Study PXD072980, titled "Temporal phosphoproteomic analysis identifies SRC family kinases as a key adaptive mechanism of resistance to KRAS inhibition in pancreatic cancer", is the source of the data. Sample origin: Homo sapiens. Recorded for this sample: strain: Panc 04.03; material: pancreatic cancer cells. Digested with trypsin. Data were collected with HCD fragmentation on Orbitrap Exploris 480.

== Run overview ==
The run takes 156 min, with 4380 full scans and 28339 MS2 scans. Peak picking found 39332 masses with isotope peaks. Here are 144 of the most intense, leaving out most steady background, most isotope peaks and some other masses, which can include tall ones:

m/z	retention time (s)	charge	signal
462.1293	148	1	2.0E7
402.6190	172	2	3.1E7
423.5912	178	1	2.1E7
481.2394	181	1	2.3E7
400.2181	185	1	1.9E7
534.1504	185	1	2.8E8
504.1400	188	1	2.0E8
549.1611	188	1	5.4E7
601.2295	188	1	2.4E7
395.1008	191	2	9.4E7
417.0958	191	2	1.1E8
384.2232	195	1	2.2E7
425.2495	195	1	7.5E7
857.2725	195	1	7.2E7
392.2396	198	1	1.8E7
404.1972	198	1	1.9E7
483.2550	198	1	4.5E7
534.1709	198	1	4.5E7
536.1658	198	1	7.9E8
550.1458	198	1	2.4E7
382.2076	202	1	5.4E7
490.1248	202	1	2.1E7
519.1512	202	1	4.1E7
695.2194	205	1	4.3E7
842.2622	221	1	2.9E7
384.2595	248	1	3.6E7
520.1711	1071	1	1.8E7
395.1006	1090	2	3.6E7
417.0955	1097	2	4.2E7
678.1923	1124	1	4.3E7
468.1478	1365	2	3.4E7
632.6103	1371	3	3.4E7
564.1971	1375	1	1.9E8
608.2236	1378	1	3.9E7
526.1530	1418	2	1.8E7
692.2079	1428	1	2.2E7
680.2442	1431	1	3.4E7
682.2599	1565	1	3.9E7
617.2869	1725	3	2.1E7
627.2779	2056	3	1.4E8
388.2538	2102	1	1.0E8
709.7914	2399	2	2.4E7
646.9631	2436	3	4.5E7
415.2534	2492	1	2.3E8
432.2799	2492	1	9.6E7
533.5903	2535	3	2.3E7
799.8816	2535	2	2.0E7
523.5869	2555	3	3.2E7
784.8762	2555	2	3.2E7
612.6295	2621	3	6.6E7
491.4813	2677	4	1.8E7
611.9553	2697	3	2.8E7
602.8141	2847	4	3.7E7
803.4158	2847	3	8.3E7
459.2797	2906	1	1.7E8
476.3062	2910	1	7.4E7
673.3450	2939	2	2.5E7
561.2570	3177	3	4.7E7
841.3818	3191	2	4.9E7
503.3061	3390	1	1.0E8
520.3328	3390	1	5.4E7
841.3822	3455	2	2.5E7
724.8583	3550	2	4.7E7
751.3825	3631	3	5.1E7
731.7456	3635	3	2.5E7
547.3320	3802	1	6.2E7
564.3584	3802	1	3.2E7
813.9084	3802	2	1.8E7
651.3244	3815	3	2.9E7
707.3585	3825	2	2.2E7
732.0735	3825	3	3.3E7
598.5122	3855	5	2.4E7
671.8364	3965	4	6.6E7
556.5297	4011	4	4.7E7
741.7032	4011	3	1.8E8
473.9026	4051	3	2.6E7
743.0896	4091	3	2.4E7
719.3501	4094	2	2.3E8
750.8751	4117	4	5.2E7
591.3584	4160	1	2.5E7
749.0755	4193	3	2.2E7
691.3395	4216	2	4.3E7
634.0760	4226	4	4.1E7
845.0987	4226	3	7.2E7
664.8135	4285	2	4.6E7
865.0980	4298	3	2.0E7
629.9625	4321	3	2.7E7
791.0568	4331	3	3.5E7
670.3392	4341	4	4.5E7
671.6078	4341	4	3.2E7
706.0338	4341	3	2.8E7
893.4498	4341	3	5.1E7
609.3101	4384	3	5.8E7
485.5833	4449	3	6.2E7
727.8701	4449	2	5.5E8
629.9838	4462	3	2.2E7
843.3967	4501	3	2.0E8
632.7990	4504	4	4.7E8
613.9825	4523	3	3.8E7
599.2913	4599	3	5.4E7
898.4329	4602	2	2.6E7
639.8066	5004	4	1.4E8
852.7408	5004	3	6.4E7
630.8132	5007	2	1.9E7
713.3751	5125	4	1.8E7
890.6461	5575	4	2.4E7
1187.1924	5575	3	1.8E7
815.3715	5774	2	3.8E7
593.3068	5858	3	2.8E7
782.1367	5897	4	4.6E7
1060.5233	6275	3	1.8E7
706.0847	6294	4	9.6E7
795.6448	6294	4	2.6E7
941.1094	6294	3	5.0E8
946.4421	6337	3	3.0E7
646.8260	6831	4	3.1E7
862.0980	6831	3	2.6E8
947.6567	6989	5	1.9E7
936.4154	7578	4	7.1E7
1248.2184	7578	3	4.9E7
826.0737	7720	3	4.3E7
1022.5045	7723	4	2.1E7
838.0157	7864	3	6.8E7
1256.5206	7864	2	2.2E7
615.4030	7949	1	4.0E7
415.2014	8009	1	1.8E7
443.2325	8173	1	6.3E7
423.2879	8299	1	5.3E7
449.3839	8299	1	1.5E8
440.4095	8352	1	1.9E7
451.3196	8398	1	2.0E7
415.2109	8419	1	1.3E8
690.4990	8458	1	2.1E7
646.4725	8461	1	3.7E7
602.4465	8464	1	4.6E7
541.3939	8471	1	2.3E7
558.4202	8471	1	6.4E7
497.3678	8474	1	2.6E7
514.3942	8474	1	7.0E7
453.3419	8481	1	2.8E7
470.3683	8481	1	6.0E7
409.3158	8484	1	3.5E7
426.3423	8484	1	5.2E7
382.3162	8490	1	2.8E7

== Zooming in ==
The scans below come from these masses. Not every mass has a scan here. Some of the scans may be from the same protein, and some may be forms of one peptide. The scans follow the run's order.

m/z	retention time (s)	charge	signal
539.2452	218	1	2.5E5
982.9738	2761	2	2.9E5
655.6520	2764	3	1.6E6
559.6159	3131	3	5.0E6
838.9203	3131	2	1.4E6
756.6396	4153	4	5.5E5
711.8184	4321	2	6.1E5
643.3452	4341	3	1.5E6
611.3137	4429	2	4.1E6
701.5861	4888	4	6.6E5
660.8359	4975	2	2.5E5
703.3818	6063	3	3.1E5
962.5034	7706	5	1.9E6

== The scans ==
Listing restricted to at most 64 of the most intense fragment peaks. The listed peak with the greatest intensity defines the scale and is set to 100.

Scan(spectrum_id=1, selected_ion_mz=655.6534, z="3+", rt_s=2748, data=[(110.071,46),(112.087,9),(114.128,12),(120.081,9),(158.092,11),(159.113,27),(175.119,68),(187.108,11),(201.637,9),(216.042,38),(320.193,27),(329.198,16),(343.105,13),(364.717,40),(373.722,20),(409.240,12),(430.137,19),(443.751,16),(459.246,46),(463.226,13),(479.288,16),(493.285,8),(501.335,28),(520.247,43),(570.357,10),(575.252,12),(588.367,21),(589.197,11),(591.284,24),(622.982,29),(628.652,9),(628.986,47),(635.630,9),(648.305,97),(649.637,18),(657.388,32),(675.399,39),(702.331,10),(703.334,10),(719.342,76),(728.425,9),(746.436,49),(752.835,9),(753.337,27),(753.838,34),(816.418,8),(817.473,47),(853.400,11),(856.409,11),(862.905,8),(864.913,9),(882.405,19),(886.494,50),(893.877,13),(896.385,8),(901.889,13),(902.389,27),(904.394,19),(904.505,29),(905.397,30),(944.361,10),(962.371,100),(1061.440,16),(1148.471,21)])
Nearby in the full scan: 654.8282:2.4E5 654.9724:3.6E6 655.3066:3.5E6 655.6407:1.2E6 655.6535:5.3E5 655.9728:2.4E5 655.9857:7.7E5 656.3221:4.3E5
Suggested sequence: [TMTpro]-PVSSAASVY[Phospho]AGAGGSGSR
Probability correct: 98%
Alternative assignments: none
Identified fragments: immonium R-NH3 = 112.087 | y1-NH3 = 158.092 | internal-VS-CO = 159.113 | y1 = 175.119 | internal-VS = 187.108 | immonium Y(ph) = 216.042 | internal-VY[Phospho] = 343.105 | internal-SVY[Phospho] = 430.137 | y5 = 463.226 | b2 = 501.335 | y6 = 520.247 | b3-H2O = 570.357 | b3 = 588.367 | y7 = 591.284 | y8 = 648.305 | b4-H2O = 657.388 | b4 = 675.399 | y9 = 719.342 | b5-H2O = 728.425 | b5 = 746.436 | b6 = 817.473 | b7-H2O = 886.494 | b7 = 904.505 | y10-H2O = 944.361 | y10 = 962.371 | y11 = 1061.440 | y12 = 1148.471

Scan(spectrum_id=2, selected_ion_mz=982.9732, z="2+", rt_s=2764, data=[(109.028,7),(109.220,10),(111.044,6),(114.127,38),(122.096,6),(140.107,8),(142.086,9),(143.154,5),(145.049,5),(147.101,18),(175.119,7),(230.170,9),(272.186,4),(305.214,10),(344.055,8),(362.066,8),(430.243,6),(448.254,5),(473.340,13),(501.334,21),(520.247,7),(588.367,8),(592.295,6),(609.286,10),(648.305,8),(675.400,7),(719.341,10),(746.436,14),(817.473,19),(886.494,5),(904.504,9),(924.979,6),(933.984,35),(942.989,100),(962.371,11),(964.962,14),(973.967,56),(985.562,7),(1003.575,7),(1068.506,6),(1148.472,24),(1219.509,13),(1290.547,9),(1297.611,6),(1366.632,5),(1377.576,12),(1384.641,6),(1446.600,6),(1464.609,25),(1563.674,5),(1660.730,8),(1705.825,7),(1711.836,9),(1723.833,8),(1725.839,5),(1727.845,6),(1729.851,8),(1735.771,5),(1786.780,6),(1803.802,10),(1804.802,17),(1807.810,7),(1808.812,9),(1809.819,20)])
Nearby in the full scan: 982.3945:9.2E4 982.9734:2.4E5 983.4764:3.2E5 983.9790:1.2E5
Same neutral mass as scan 1, at another charge and at about the same time. Shared peaks include scan 1's b6, b7, y1, y6, y8, y9, y10 and y12.
Suggested sequence: [TMTpro]-PVSSAASVY[Phospho]AGAGGSGSR
Probability correct: 99%
Alternative assignments: none
Identified fragments: y1 = 175.119 | tag ion = 305.214 | a2 = 473.340 | b2 = 501.334 | y6 = 520.247 | b3 = 588.367 | y8 = 648.305 | b4 = 675.400 | y9 = 719.341 | b5 = 746.436 | b6 = 817.473 | b7-H2O = 886.494 | b7 = 904.504 | precursor-H3PO4++ = 933.984 | y10 = 962.371 | precursor-H2O++ = 973.967 | b8-H2O = 985.562 | b8 = 1003.575 | y12 = 1148.472 | y13 = 1219.509 | y14 = 1290.547 | y15 = 1377.576 | y16-H2O = 1446.600 | y16 = 1464.609 | y17 = 1563.674

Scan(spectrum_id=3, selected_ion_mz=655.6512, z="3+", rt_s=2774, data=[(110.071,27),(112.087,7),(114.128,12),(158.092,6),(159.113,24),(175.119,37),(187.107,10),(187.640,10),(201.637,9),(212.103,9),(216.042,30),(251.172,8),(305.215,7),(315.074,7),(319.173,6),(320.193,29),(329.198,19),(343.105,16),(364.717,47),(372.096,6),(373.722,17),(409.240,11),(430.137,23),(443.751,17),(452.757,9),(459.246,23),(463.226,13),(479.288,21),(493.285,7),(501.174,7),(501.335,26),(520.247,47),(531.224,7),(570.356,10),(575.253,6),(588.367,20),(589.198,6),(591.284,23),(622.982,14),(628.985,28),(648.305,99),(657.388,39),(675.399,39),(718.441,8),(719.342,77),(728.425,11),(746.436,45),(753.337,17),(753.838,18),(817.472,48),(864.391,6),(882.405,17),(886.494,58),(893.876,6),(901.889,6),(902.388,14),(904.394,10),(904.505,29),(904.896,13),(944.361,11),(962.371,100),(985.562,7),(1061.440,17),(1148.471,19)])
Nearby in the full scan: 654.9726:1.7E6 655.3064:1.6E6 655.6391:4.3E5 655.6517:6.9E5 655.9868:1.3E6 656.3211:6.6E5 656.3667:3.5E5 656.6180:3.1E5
Same neutral mass as scan 2, at another charge and at about the same time. Recurring here: scan 2's b6, b7, y1, y6, y8, y9, y10 and y12.
Suggested sequence: [TMTpro]-PVSSAASVY[Phospho]AGAGGSGSR
Probability correct: 99%
Alternative assignments: none
Identified fragments: immonium R-NH3 = 112.087 | y1-NH3 = 158.092 | internal-VS-CO = 159.113 | y1 = 175.119 | internal-VS = 187.107 | immonium Y(ph) = 216.042 | tag ion = 305.215 | internal-Y[Phospho]A = 315.074 | y3 = 319.173 | internal-VY[Phospho] = 343.105 | internal-Y[Phospho]AG = 372.096 | internal-SVY[Phospho] = 430.137 | y5 = 463.226 | internal-ASVY[Phospho] = 501.174 | b2 = 501.335 | y6 = 520.247 | y11++ = 531.224 | b3-H2O = 570.356 | b3 = 588.367 | y7 = 591.284 | y8 = 648.305 | b4-H2O = 657.388 | b4 = 675.399 | a5 = 718.441 | y9 = 719.342 | b5-H2O = 728.425 | b5 = 746.436 | b6 = 817.472 | b7-H2O = 886.494 | b7 = 904.505 | y10-H2O = 944.361 | y10 = 962.371 | b8-H2O = 985.562 | y11 = 1061.440 | y12 = 1148.471

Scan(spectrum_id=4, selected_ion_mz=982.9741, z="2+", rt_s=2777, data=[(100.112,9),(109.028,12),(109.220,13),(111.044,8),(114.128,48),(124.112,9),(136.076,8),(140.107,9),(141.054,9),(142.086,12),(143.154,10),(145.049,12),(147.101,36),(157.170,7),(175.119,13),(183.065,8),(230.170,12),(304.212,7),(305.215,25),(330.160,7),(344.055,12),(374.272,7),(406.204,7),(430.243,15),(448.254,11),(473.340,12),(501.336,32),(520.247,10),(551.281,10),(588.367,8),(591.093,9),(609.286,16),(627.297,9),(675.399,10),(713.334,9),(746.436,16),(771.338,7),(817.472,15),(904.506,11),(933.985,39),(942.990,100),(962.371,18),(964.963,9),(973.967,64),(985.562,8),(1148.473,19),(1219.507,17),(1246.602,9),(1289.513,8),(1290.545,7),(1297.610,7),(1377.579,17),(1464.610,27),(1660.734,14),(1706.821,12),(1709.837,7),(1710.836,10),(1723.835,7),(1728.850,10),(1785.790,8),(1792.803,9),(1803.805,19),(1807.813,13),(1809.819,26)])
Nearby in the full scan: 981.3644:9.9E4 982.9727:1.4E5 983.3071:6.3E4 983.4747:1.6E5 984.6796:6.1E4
The same precursor as scan 2 and at about the same time. Recurring here: scan 2's y1, y6, y10, y12, y13, y14, y15 and y16.
Suggested sequence: [TMTpro]-PVSSAASVY[Phospho]AGAGGSGSR
Probability correct: 99%
Alternative assignments: none
Identified fragments: immonium Y = 136.076 | y1 = 175.119 | tag ion = 305.215 | a1 = 374.272 | y4 = 406.204 | a2 = 473.340 | b2 = 501.336 | y6 = 520.247 | b3 = 588.367 | b4 = 675.399 | b5 = 746.436 | b6 = 817.472 | b7 = 904.506 | precursor-H3PO4++ = 933.985 | y10 = 962.371 | precursor-H2O++ = 973.967 | b8-H2O = 985.562 | y12 = 1148.473 | y13 = 1219.507 | b9 = 1246.602 | y14 = 1290.545 | y15 = 1377.579 | y16 = 1464.610

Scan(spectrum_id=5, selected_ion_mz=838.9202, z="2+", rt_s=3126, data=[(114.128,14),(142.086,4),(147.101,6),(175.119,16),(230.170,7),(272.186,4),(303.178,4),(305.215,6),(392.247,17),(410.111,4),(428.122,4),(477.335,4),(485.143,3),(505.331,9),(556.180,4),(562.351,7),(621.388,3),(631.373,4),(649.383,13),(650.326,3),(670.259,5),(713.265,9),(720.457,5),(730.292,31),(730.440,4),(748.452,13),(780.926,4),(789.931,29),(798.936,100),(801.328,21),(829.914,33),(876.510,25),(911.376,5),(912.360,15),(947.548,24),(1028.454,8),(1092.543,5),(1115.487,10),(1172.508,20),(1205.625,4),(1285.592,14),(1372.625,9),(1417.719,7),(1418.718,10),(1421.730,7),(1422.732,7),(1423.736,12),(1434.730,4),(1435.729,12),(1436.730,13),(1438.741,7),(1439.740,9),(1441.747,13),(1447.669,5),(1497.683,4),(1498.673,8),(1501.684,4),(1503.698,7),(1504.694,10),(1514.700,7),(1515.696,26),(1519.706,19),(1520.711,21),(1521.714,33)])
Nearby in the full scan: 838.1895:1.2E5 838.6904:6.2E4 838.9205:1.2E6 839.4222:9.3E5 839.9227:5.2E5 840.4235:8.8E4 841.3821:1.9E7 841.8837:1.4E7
Suggested sequence: [TMTpro]-SLGSVQAPSY[Phospho]GAR
Probability correct: 99%
Alternative assignments: none
Identified fragments: y1 = 175.119 | y3 = 303.178 | tag ion = 305.215 | b1 = 392.247 | internal-PSY[Phospho]-H2O = 410.111 | internal-PSY[Phospho] = 428.122 | a2 = 477.335 | internal-PSY[Phospho]G = 485.143 | b2 = 505.331 | internal-PSY[Phospho]GA = 556.180 | b3 = 562.351 | a4 = 621.388 | b4-H2O = 631.373 | b4 = 649.383 | y6-NH3 = 713.265 | a5 = 720.457 | y6 = 730.292 | b5-H2O = 730.440 | b5 = 748.452 | precursor-H3PO4++ = 789.931 | y7 = 801.328 | precursor-H2O++ = 829.914 | b6 = 876.510 | y8-H2O = 911.376 | y8-NH3 = 912.360 | b7 = 947.548 | y9 = 1028.454 | y10 = 1115.487 | y11 = 1172.508 | y12 = 1285.592

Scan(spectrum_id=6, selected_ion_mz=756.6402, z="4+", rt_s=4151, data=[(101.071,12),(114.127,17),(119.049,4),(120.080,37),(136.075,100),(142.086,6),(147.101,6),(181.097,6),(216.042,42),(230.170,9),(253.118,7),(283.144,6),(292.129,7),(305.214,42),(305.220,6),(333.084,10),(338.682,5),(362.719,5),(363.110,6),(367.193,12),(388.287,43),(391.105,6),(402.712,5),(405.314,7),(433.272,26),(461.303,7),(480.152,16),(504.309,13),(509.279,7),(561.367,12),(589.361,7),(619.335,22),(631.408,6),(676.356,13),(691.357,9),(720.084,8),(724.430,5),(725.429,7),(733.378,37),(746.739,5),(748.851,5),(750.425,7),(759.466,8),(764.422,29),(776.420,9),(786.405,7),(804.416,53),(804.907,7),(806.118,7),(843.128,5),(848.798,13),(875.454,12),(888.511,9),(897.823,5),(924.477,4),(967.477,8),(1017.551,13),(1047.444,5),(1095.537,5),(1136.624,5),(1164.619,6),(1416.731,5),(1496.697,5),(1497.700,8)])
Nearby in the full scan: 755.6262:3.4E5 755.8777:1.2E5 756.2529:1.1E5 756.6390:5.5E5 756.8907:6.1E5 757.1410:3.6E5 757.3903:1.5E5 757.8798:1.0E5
Suggested sequence: [TMTpro]-QAN[Deamidated]GGAYQK[TMTpro]PTK[TMTpro]QEEFY[Phospho]A
Probability correct: 40%
Alternative assignments: none
Identified fragments: immonium Q = 101.071 | immonium F = 120.080 | immonium Y = 136.075 | immonium Y(ph) = 216.042 | internal-YQ = 292.129 | tag ion = 305.214 | y2 = 333.084 | internal-FY[Phospho]-CO = 363.110 | internal-FY[Phospho] = 391.105 | b1 = 433.272 | y3 = 480.152 | b2 = 504.309 | internal-QK[TMTpro] = 561.367 | b3 = 619.335 | internal-K[TMTpro]PT = 631.408 | b4 = 676.356 | b12+++ = 720.084 | internal-YQK[TMTpro] = 724.430 | b5 = 733.378 | y9++ = 748.851 | internal-QK[TMTpro]PT = 759.466 | b9++ = 764.422 | a6 = 776.420 | b6-H2O = 786.405 | b6 = 804.416 | b15+++ = 848.798 | internal-PTK[TMTpro]QE = 888.511 | b16+++ = 897.823 | b7 = 967.477 | internal-PTK[TMTpro]QEE = 1017.551 | b8 = 1095.537 | y9 = 1496.697 | y9 13C = 1497.700

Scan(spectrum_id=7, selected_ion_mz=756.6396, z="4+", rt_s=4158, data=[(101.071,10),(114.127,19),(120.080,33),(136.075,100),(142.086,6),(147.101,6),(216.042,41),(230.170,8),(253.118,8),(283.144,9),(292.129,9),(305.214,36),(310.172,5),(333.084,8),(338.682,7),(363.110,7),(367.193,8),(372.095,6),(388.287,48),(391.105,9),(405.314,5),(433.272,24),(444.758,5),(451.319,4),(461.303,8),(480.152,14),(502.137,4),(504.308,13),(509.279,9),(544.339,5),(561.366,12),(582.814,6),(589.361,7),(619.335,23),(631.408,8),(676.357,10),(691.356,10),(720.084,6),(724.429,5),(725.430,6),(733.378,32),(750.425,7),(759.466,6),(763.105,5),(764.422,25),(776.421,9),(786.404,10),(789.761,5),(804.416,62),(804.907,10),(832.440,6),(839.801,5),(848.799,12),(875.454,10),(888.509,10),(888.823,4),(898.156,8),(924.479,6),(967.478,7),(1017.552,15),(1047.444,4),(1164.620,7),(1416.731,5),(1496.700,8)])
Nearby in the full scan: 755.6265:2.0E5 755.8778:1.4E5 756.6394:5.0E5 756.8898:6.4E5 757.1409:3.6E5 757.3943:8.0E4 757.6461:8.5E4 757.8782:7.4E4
Suggested sequence: [TMTpro]-QAN[Deamidated]GGAYQK[TMTpro]PTK[TMTpro]QEEFY[Phospho]A
Probability correct: 40%
Alternative assignments: none
Identified fragments: immonium Q = 101.071 | immonium F = 120.080 | immonium Y = 136.075 | immonium Y(ph) = 216.042 | internal-YQ = 292.129 | tag ion = 305.214 | y2 = 333.084 | internal-FY[Phospho]-CO = 363.110 | internal-FY[Phospho] = 391.105 | b1 = 433.272 | y3 = 480.152 | b2 = 504.308 | internal-QK[TMTpro] = 561.366 | b3 = 619.335 | internal-K[TMTpro]PT = 631.408 | b4 = 676.357 | b12+++ = 720.084 | internal-YQK[TMTpro] = 724.429 | b5 = 733.378 | internal-QK[TMTpro]PT = 759.466 | b9++ = 764.422 | a6 = 776.421 | b6-H2O = 786.404 | b6 = 804.416 | b15+++ = 848.799 | internal-PTK[TMTpro]QE = 888.509 | b7 = 967.478 | internal-PTK[TMTpro]QEE = 1017.552 | y9 = 1496.700

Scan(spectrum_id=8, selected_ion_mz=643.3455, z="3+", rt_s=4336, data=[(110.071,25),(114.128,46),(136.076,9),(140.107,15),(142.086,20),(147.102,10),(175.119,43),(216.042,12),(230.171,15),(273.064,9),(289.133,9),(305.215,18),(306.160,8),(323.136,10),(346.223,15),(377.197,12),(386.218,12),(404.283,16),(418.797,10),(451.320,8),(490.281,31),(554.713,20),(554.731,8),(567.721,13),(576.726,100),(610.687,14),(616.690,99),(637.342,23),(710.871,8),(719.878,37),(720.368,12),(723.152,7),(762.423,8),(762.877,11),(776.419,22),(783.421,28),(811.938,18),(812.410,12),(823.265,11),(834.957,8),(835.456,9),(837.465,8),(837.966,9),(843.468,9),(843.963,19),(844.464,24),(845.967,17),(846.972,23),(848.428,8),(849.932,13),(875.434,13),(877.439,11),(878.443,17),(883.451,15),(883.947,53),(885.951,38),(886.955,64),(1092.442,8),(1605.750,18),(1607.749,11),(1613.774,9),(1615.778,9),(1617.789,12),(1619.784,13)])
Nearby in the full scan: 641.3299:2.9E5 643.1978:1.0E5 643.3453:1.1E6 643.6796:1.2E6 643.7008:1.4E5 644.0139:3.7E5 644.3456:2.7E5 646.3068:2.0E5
Suggested sequence: [TMTpro]-VK[TMTpro]Y[Phospho]ETELAMR
Probability correct: 99%
Alternative assignments: none
Identified fragments: immonium Y = 136.076 | y1 = 175.119 | immonium Y(ph) = 216.042 | y2-NH3 = 289.133 | tag ion = 305.215 | y2 = 306.160 | y3 = 377.197 | b1 = 404.283 | b2++ = 418.797 | y4 = 490.281 | precursor-H3PO4+++ = 610.687 | precursor-H2O+++ = 637.342 | b6-H2O++ = 710.871 | b6++ = 719.878 | y6 = 720.368 | y9++ = 762.877 | b7++ = 776.419 | b8++ = 811.938 | y8 = 1092.442

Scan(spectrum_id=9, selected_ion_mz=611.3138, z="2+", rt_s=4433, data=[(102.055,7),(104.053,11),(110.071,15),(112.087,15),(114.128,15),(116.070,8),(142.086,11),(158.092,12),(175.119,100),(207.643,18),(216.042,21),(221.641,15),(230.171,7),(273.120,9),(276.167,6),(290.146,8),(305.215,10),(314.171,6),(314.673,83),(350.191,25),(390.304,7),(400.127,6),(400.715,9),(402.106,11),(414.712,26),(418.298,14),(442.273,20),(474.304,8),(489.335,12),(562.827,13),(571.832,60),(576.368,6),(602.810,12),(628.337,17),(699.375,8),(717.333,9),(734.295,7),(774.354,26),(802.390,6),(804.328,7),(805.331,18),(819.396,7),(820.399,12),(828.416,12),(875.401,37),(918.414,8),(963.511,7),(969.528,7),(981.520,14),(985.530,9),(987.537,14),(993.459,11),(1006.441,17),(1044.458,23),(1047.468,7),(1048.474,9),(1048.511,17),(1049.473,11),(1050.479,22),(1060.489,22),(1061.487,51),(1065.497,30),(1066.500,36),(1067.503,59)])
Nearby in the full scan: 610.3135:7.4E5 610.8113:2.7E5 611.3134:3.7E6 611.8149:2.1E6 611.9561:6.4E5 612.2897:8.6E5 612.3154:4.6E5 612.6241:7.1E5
Suggested sequence: [TMTpro]-LASY[Phospho]LDR
Probability correct: 99%
Alternative assignments: none
Identified fragments: immonium R-NH3 = 112.087 | y1-NH3 = 158.092 | y1 = 175.119 | immonium Y(ph) = 216.042 | y2-NH3 = 273.120 | y2 = 290.146 | tag ion = 305.215 | a1 = 390.304 | b1 = 418.298 | b2 = 489.335 | b3 = 576.368 | y6 = 804.328 | b4 = 819.396

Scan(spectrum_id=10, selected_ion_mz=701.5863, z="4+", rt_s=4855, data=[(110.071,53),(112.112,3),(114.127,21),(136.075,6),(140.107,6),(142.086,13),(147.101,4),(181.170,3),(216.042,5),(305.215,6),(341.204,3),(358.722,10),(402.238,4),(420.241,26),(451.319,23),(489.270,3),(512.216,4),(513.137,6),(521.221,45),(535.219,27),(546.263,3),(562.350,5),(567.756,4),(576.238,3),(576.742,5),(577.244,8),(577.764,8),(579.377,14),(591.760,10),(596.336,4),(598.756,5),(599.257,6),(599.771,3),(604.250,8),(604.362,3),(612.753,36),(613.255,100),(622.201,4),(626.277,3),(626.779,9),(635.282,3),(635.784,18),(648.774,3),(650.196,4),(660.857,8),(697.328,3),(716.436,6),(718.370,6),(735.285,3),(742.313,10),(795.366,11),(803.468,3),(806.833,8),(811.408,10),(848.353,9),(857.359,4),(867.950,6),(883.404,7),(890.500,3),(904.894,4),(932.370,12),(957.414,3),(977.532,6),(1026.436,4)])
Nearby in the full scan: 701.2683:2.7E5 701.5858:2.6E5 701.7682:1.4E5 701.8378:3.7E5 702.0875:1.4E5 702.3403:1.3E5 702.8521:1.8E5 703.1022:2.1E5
Suggested sequence: [TMTpro]-DPGY[Phospho]DHLWDETLSSSHQK[TMTpro]
Probability correct: 99%
Alternative assignments: none
Identified fragments: immonium H = 110.071 | immonium Y = 136.075 | immonium Y(ph) = 216.042 | tag ion = 305.215 | y3++ = 358.722 | y4++ = 402.238 | b1 = 420.241 | y1 = 451.319 | y6++ = 489.270 | internal-PGY[Phospho]D = 513.137 | b6++ = 535.219 | y2-NH3 = 562.350 | y2 = 579.377 | b7++ = 591.760 | y8++ = 596.336 | internal-PGY[Phospho]DH = 650.196 | y9++ = 660.857 | precursor-NH3++++ = 697.328 | y3 = 716.436 | y10++ = 718.370 | b9++ = 742.313 | y17+++ = 795.366 | y4 = 803.468 | b10++ = 806.833 | y11++ = 811.408 | b11-H2O++ = 848.353 | b11++ = 857.359 | y12++ = 867.950 | y5 = 890.500 | b12-H2O++ = 904.894 | b5 = 932.370 | b13++ = 957.414 | y6 = 977.532

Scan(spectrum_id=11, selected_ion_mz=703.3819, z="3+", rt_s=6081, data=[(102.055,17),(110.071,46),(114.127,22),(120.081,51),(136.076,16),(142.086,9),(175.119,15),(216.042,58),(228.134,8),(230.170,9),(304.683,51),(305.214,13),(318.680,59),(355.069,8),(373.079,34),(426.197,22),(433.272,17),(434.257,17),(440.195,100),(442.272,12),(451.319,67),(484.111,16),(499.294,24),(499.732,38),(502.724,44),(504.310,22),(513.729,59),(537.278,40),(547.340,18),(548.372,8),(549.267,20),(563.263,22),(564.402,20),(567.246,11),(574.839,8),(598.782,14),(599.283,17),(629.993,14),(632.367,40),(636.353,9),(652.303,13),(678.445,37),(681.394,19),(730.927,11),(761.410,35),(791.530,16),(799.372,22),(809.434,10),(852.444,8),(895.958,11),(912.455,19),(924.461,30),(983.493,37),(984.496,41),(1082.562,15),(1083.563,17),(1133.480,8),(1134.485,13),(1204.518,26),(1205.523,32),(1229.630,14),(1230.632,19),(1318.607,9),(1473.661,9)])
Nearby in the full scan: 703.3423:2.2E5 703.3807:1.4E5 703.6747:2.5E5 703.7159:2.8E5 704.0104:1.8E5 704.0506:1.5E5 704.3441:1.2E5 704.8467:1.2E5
Suggested sequence: [TMTpro]-QAQEY[Phospho]EALLNIK[TMTpro]
Probability correct: 99%
Alternative assignments: none
Identified fragments: immonium E = 102.055 | immonium Y = 136.076 | immonium Y(ph) = 216.042 | tag ion = 305.214 | b1 = 433.272 | y1 = 451.319 | b2 = 504.310 | y2 = 564.402 | b3 = 632.367 | y3 = 678.445 | b4 = 761.410 | y4 = 791.530 | b6 = 1133.480 | b7 = 1204.518 | b7 13C = 1205.523

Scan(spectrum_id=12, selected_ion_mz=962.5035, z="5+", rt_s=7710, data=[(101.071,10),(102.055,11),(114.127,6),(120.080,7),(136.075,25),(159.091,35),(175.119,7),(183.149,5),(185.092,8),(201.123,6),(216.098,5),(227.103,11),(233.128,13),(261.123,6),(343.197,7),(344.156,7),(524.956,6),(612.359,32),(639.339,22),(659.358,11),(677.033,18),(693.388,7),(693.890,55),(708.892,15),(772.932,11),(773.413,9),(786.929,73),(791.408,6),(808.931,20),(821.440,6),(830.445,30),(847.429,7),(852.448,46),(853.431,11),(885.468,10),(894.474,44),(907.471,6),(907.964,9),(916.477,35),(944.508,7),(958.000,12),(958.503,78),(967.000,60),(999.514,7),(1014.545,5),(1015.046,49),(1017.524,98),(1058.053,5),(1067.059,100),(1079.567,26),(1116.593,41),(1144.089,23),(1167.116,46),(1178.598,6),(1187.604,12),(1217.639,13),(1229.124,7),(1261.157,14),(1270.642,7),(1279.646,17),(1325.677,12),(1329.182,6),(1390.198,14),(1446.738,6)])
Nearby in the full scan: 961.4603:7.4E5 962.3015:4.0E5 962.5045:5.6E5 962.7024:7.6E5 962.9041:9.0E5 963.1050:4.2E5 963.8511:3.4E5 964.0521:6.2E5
Suggested sequence: [TMTpro]-EELDK[TMTpro]YWSQQIEESTTVVTTQSAEVGAAETTLTELRR as its M+1 isotope
Probability correct: 99%
Alternative assignments: none
Identified fragments: immonium Q = 101.071 | immonium E = 102.055 | immonium Y = 136.075 | immonium W = 159.091 | y1 = 175.119 | internal-TV = 201.123 | internal-SQ = 216.098 | internal-SQQ = 344.156 | b5++ = 612.359 | y12++ = 659.358 | b6++ = 693.890 | y13++ = 708.892 | y14++ = 773.413 | b7++ = 786.929 | b4 = 791.408 | y15++ = 808.931 | b8-H2O++ = 821.440 | b8++ = 830.445 | y16++ = 852.448 | b9-H2O++ = 885.468 | b9++ = 894.474 | y17-H2O++ = 907.471 | y17-NH3++ = 907.964 | y17++ = 916.477 | y18-H2O++ = 958.000 | b10++ = 958.503 | y18++ = 967.000 | b11++ = 1015.046 | y19++ = 1017.524 | y20-H2O++ = 1058.053 | y20++ = 1067.059 | b12++ = 1079.567 | y21++ = 1116.593 | b13++ = 1144.089 | y22++ = 1167.116 | b14-H2O++ = 1178.598 | b14++ = 1187.604 | y23++ = 1217.639 | b15-H2O++ = 1229.124 | y24++ = 1261.157 | b16-H2O++ = 1279.646 | y25++ = 1325.677 | b17-H2O++ = 1329.182 | y26++ = 1390.198 | y27++ = 1446.738

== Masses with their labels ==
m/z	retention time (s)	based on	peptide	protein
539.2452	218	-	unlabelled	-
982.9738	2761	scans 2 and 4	[TMTpro]-PVSSAASVY[Phospho]AGAGGSGSR	KRT18 (or a close relative)
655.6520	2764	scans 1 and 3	[TMTpro]-PVSSAASVY[Phospho]AGAGGSGSR	KRT18 (or a close relative)
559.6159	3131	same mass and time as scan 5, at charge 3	[TMTpro]-SLGSVQAPSY[Phospho]GAR	KRT18 (or a close relative)
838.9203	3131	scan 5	[TMTpro]-SLGSVQAPSY[Phospho]GAR	KRT18 (or a close relative)
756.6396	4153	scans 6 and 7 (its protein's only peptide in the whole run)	[TMTpro]-QAN[Deamidated]GGAYQK[TMTpro]PTK[TMTpro]QEEFY[Phospho]A (only a guess)	SDC1, if the peptide is right (rests on one peptide)
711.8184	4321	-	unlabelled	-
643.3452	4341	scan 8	[TMTpro]-VK[TMTpro]Y[Phospho]ETELAMR	KRT18 (or a close relative)
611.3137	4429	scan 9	[TMTpro]-LASY[Phospho]LDR	KRT18 (or a close relative)
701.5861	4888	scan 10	[TMTpro]-DPGY[Phospho]DHLWDETLSSSHQK[TMTpro]	PLEKHN1
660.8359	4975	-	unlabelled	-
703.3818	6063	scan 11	[TMTpro]-QAQEY[Phospho]EALLNIK[TMTpro]	KRT18 (or a close relative)
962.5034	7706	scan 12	[TMTpro]-EELDK[TMTpro]YWSQQIEESTTVVTTQSAEVGAAETTLTELRR as its M+1 isotope	KRT18 (or a close relative)

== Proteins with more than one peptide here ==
- Scans 1, 2, 3, 4, 5, 8, 9, 11 and 12: 6 peptides of Keratin, type I cytoskeletal 18 (KRT18, P05783). These scans cover residues 15-45, 91-97, 166-175, 265-301 and 359-370 of its 430 residues.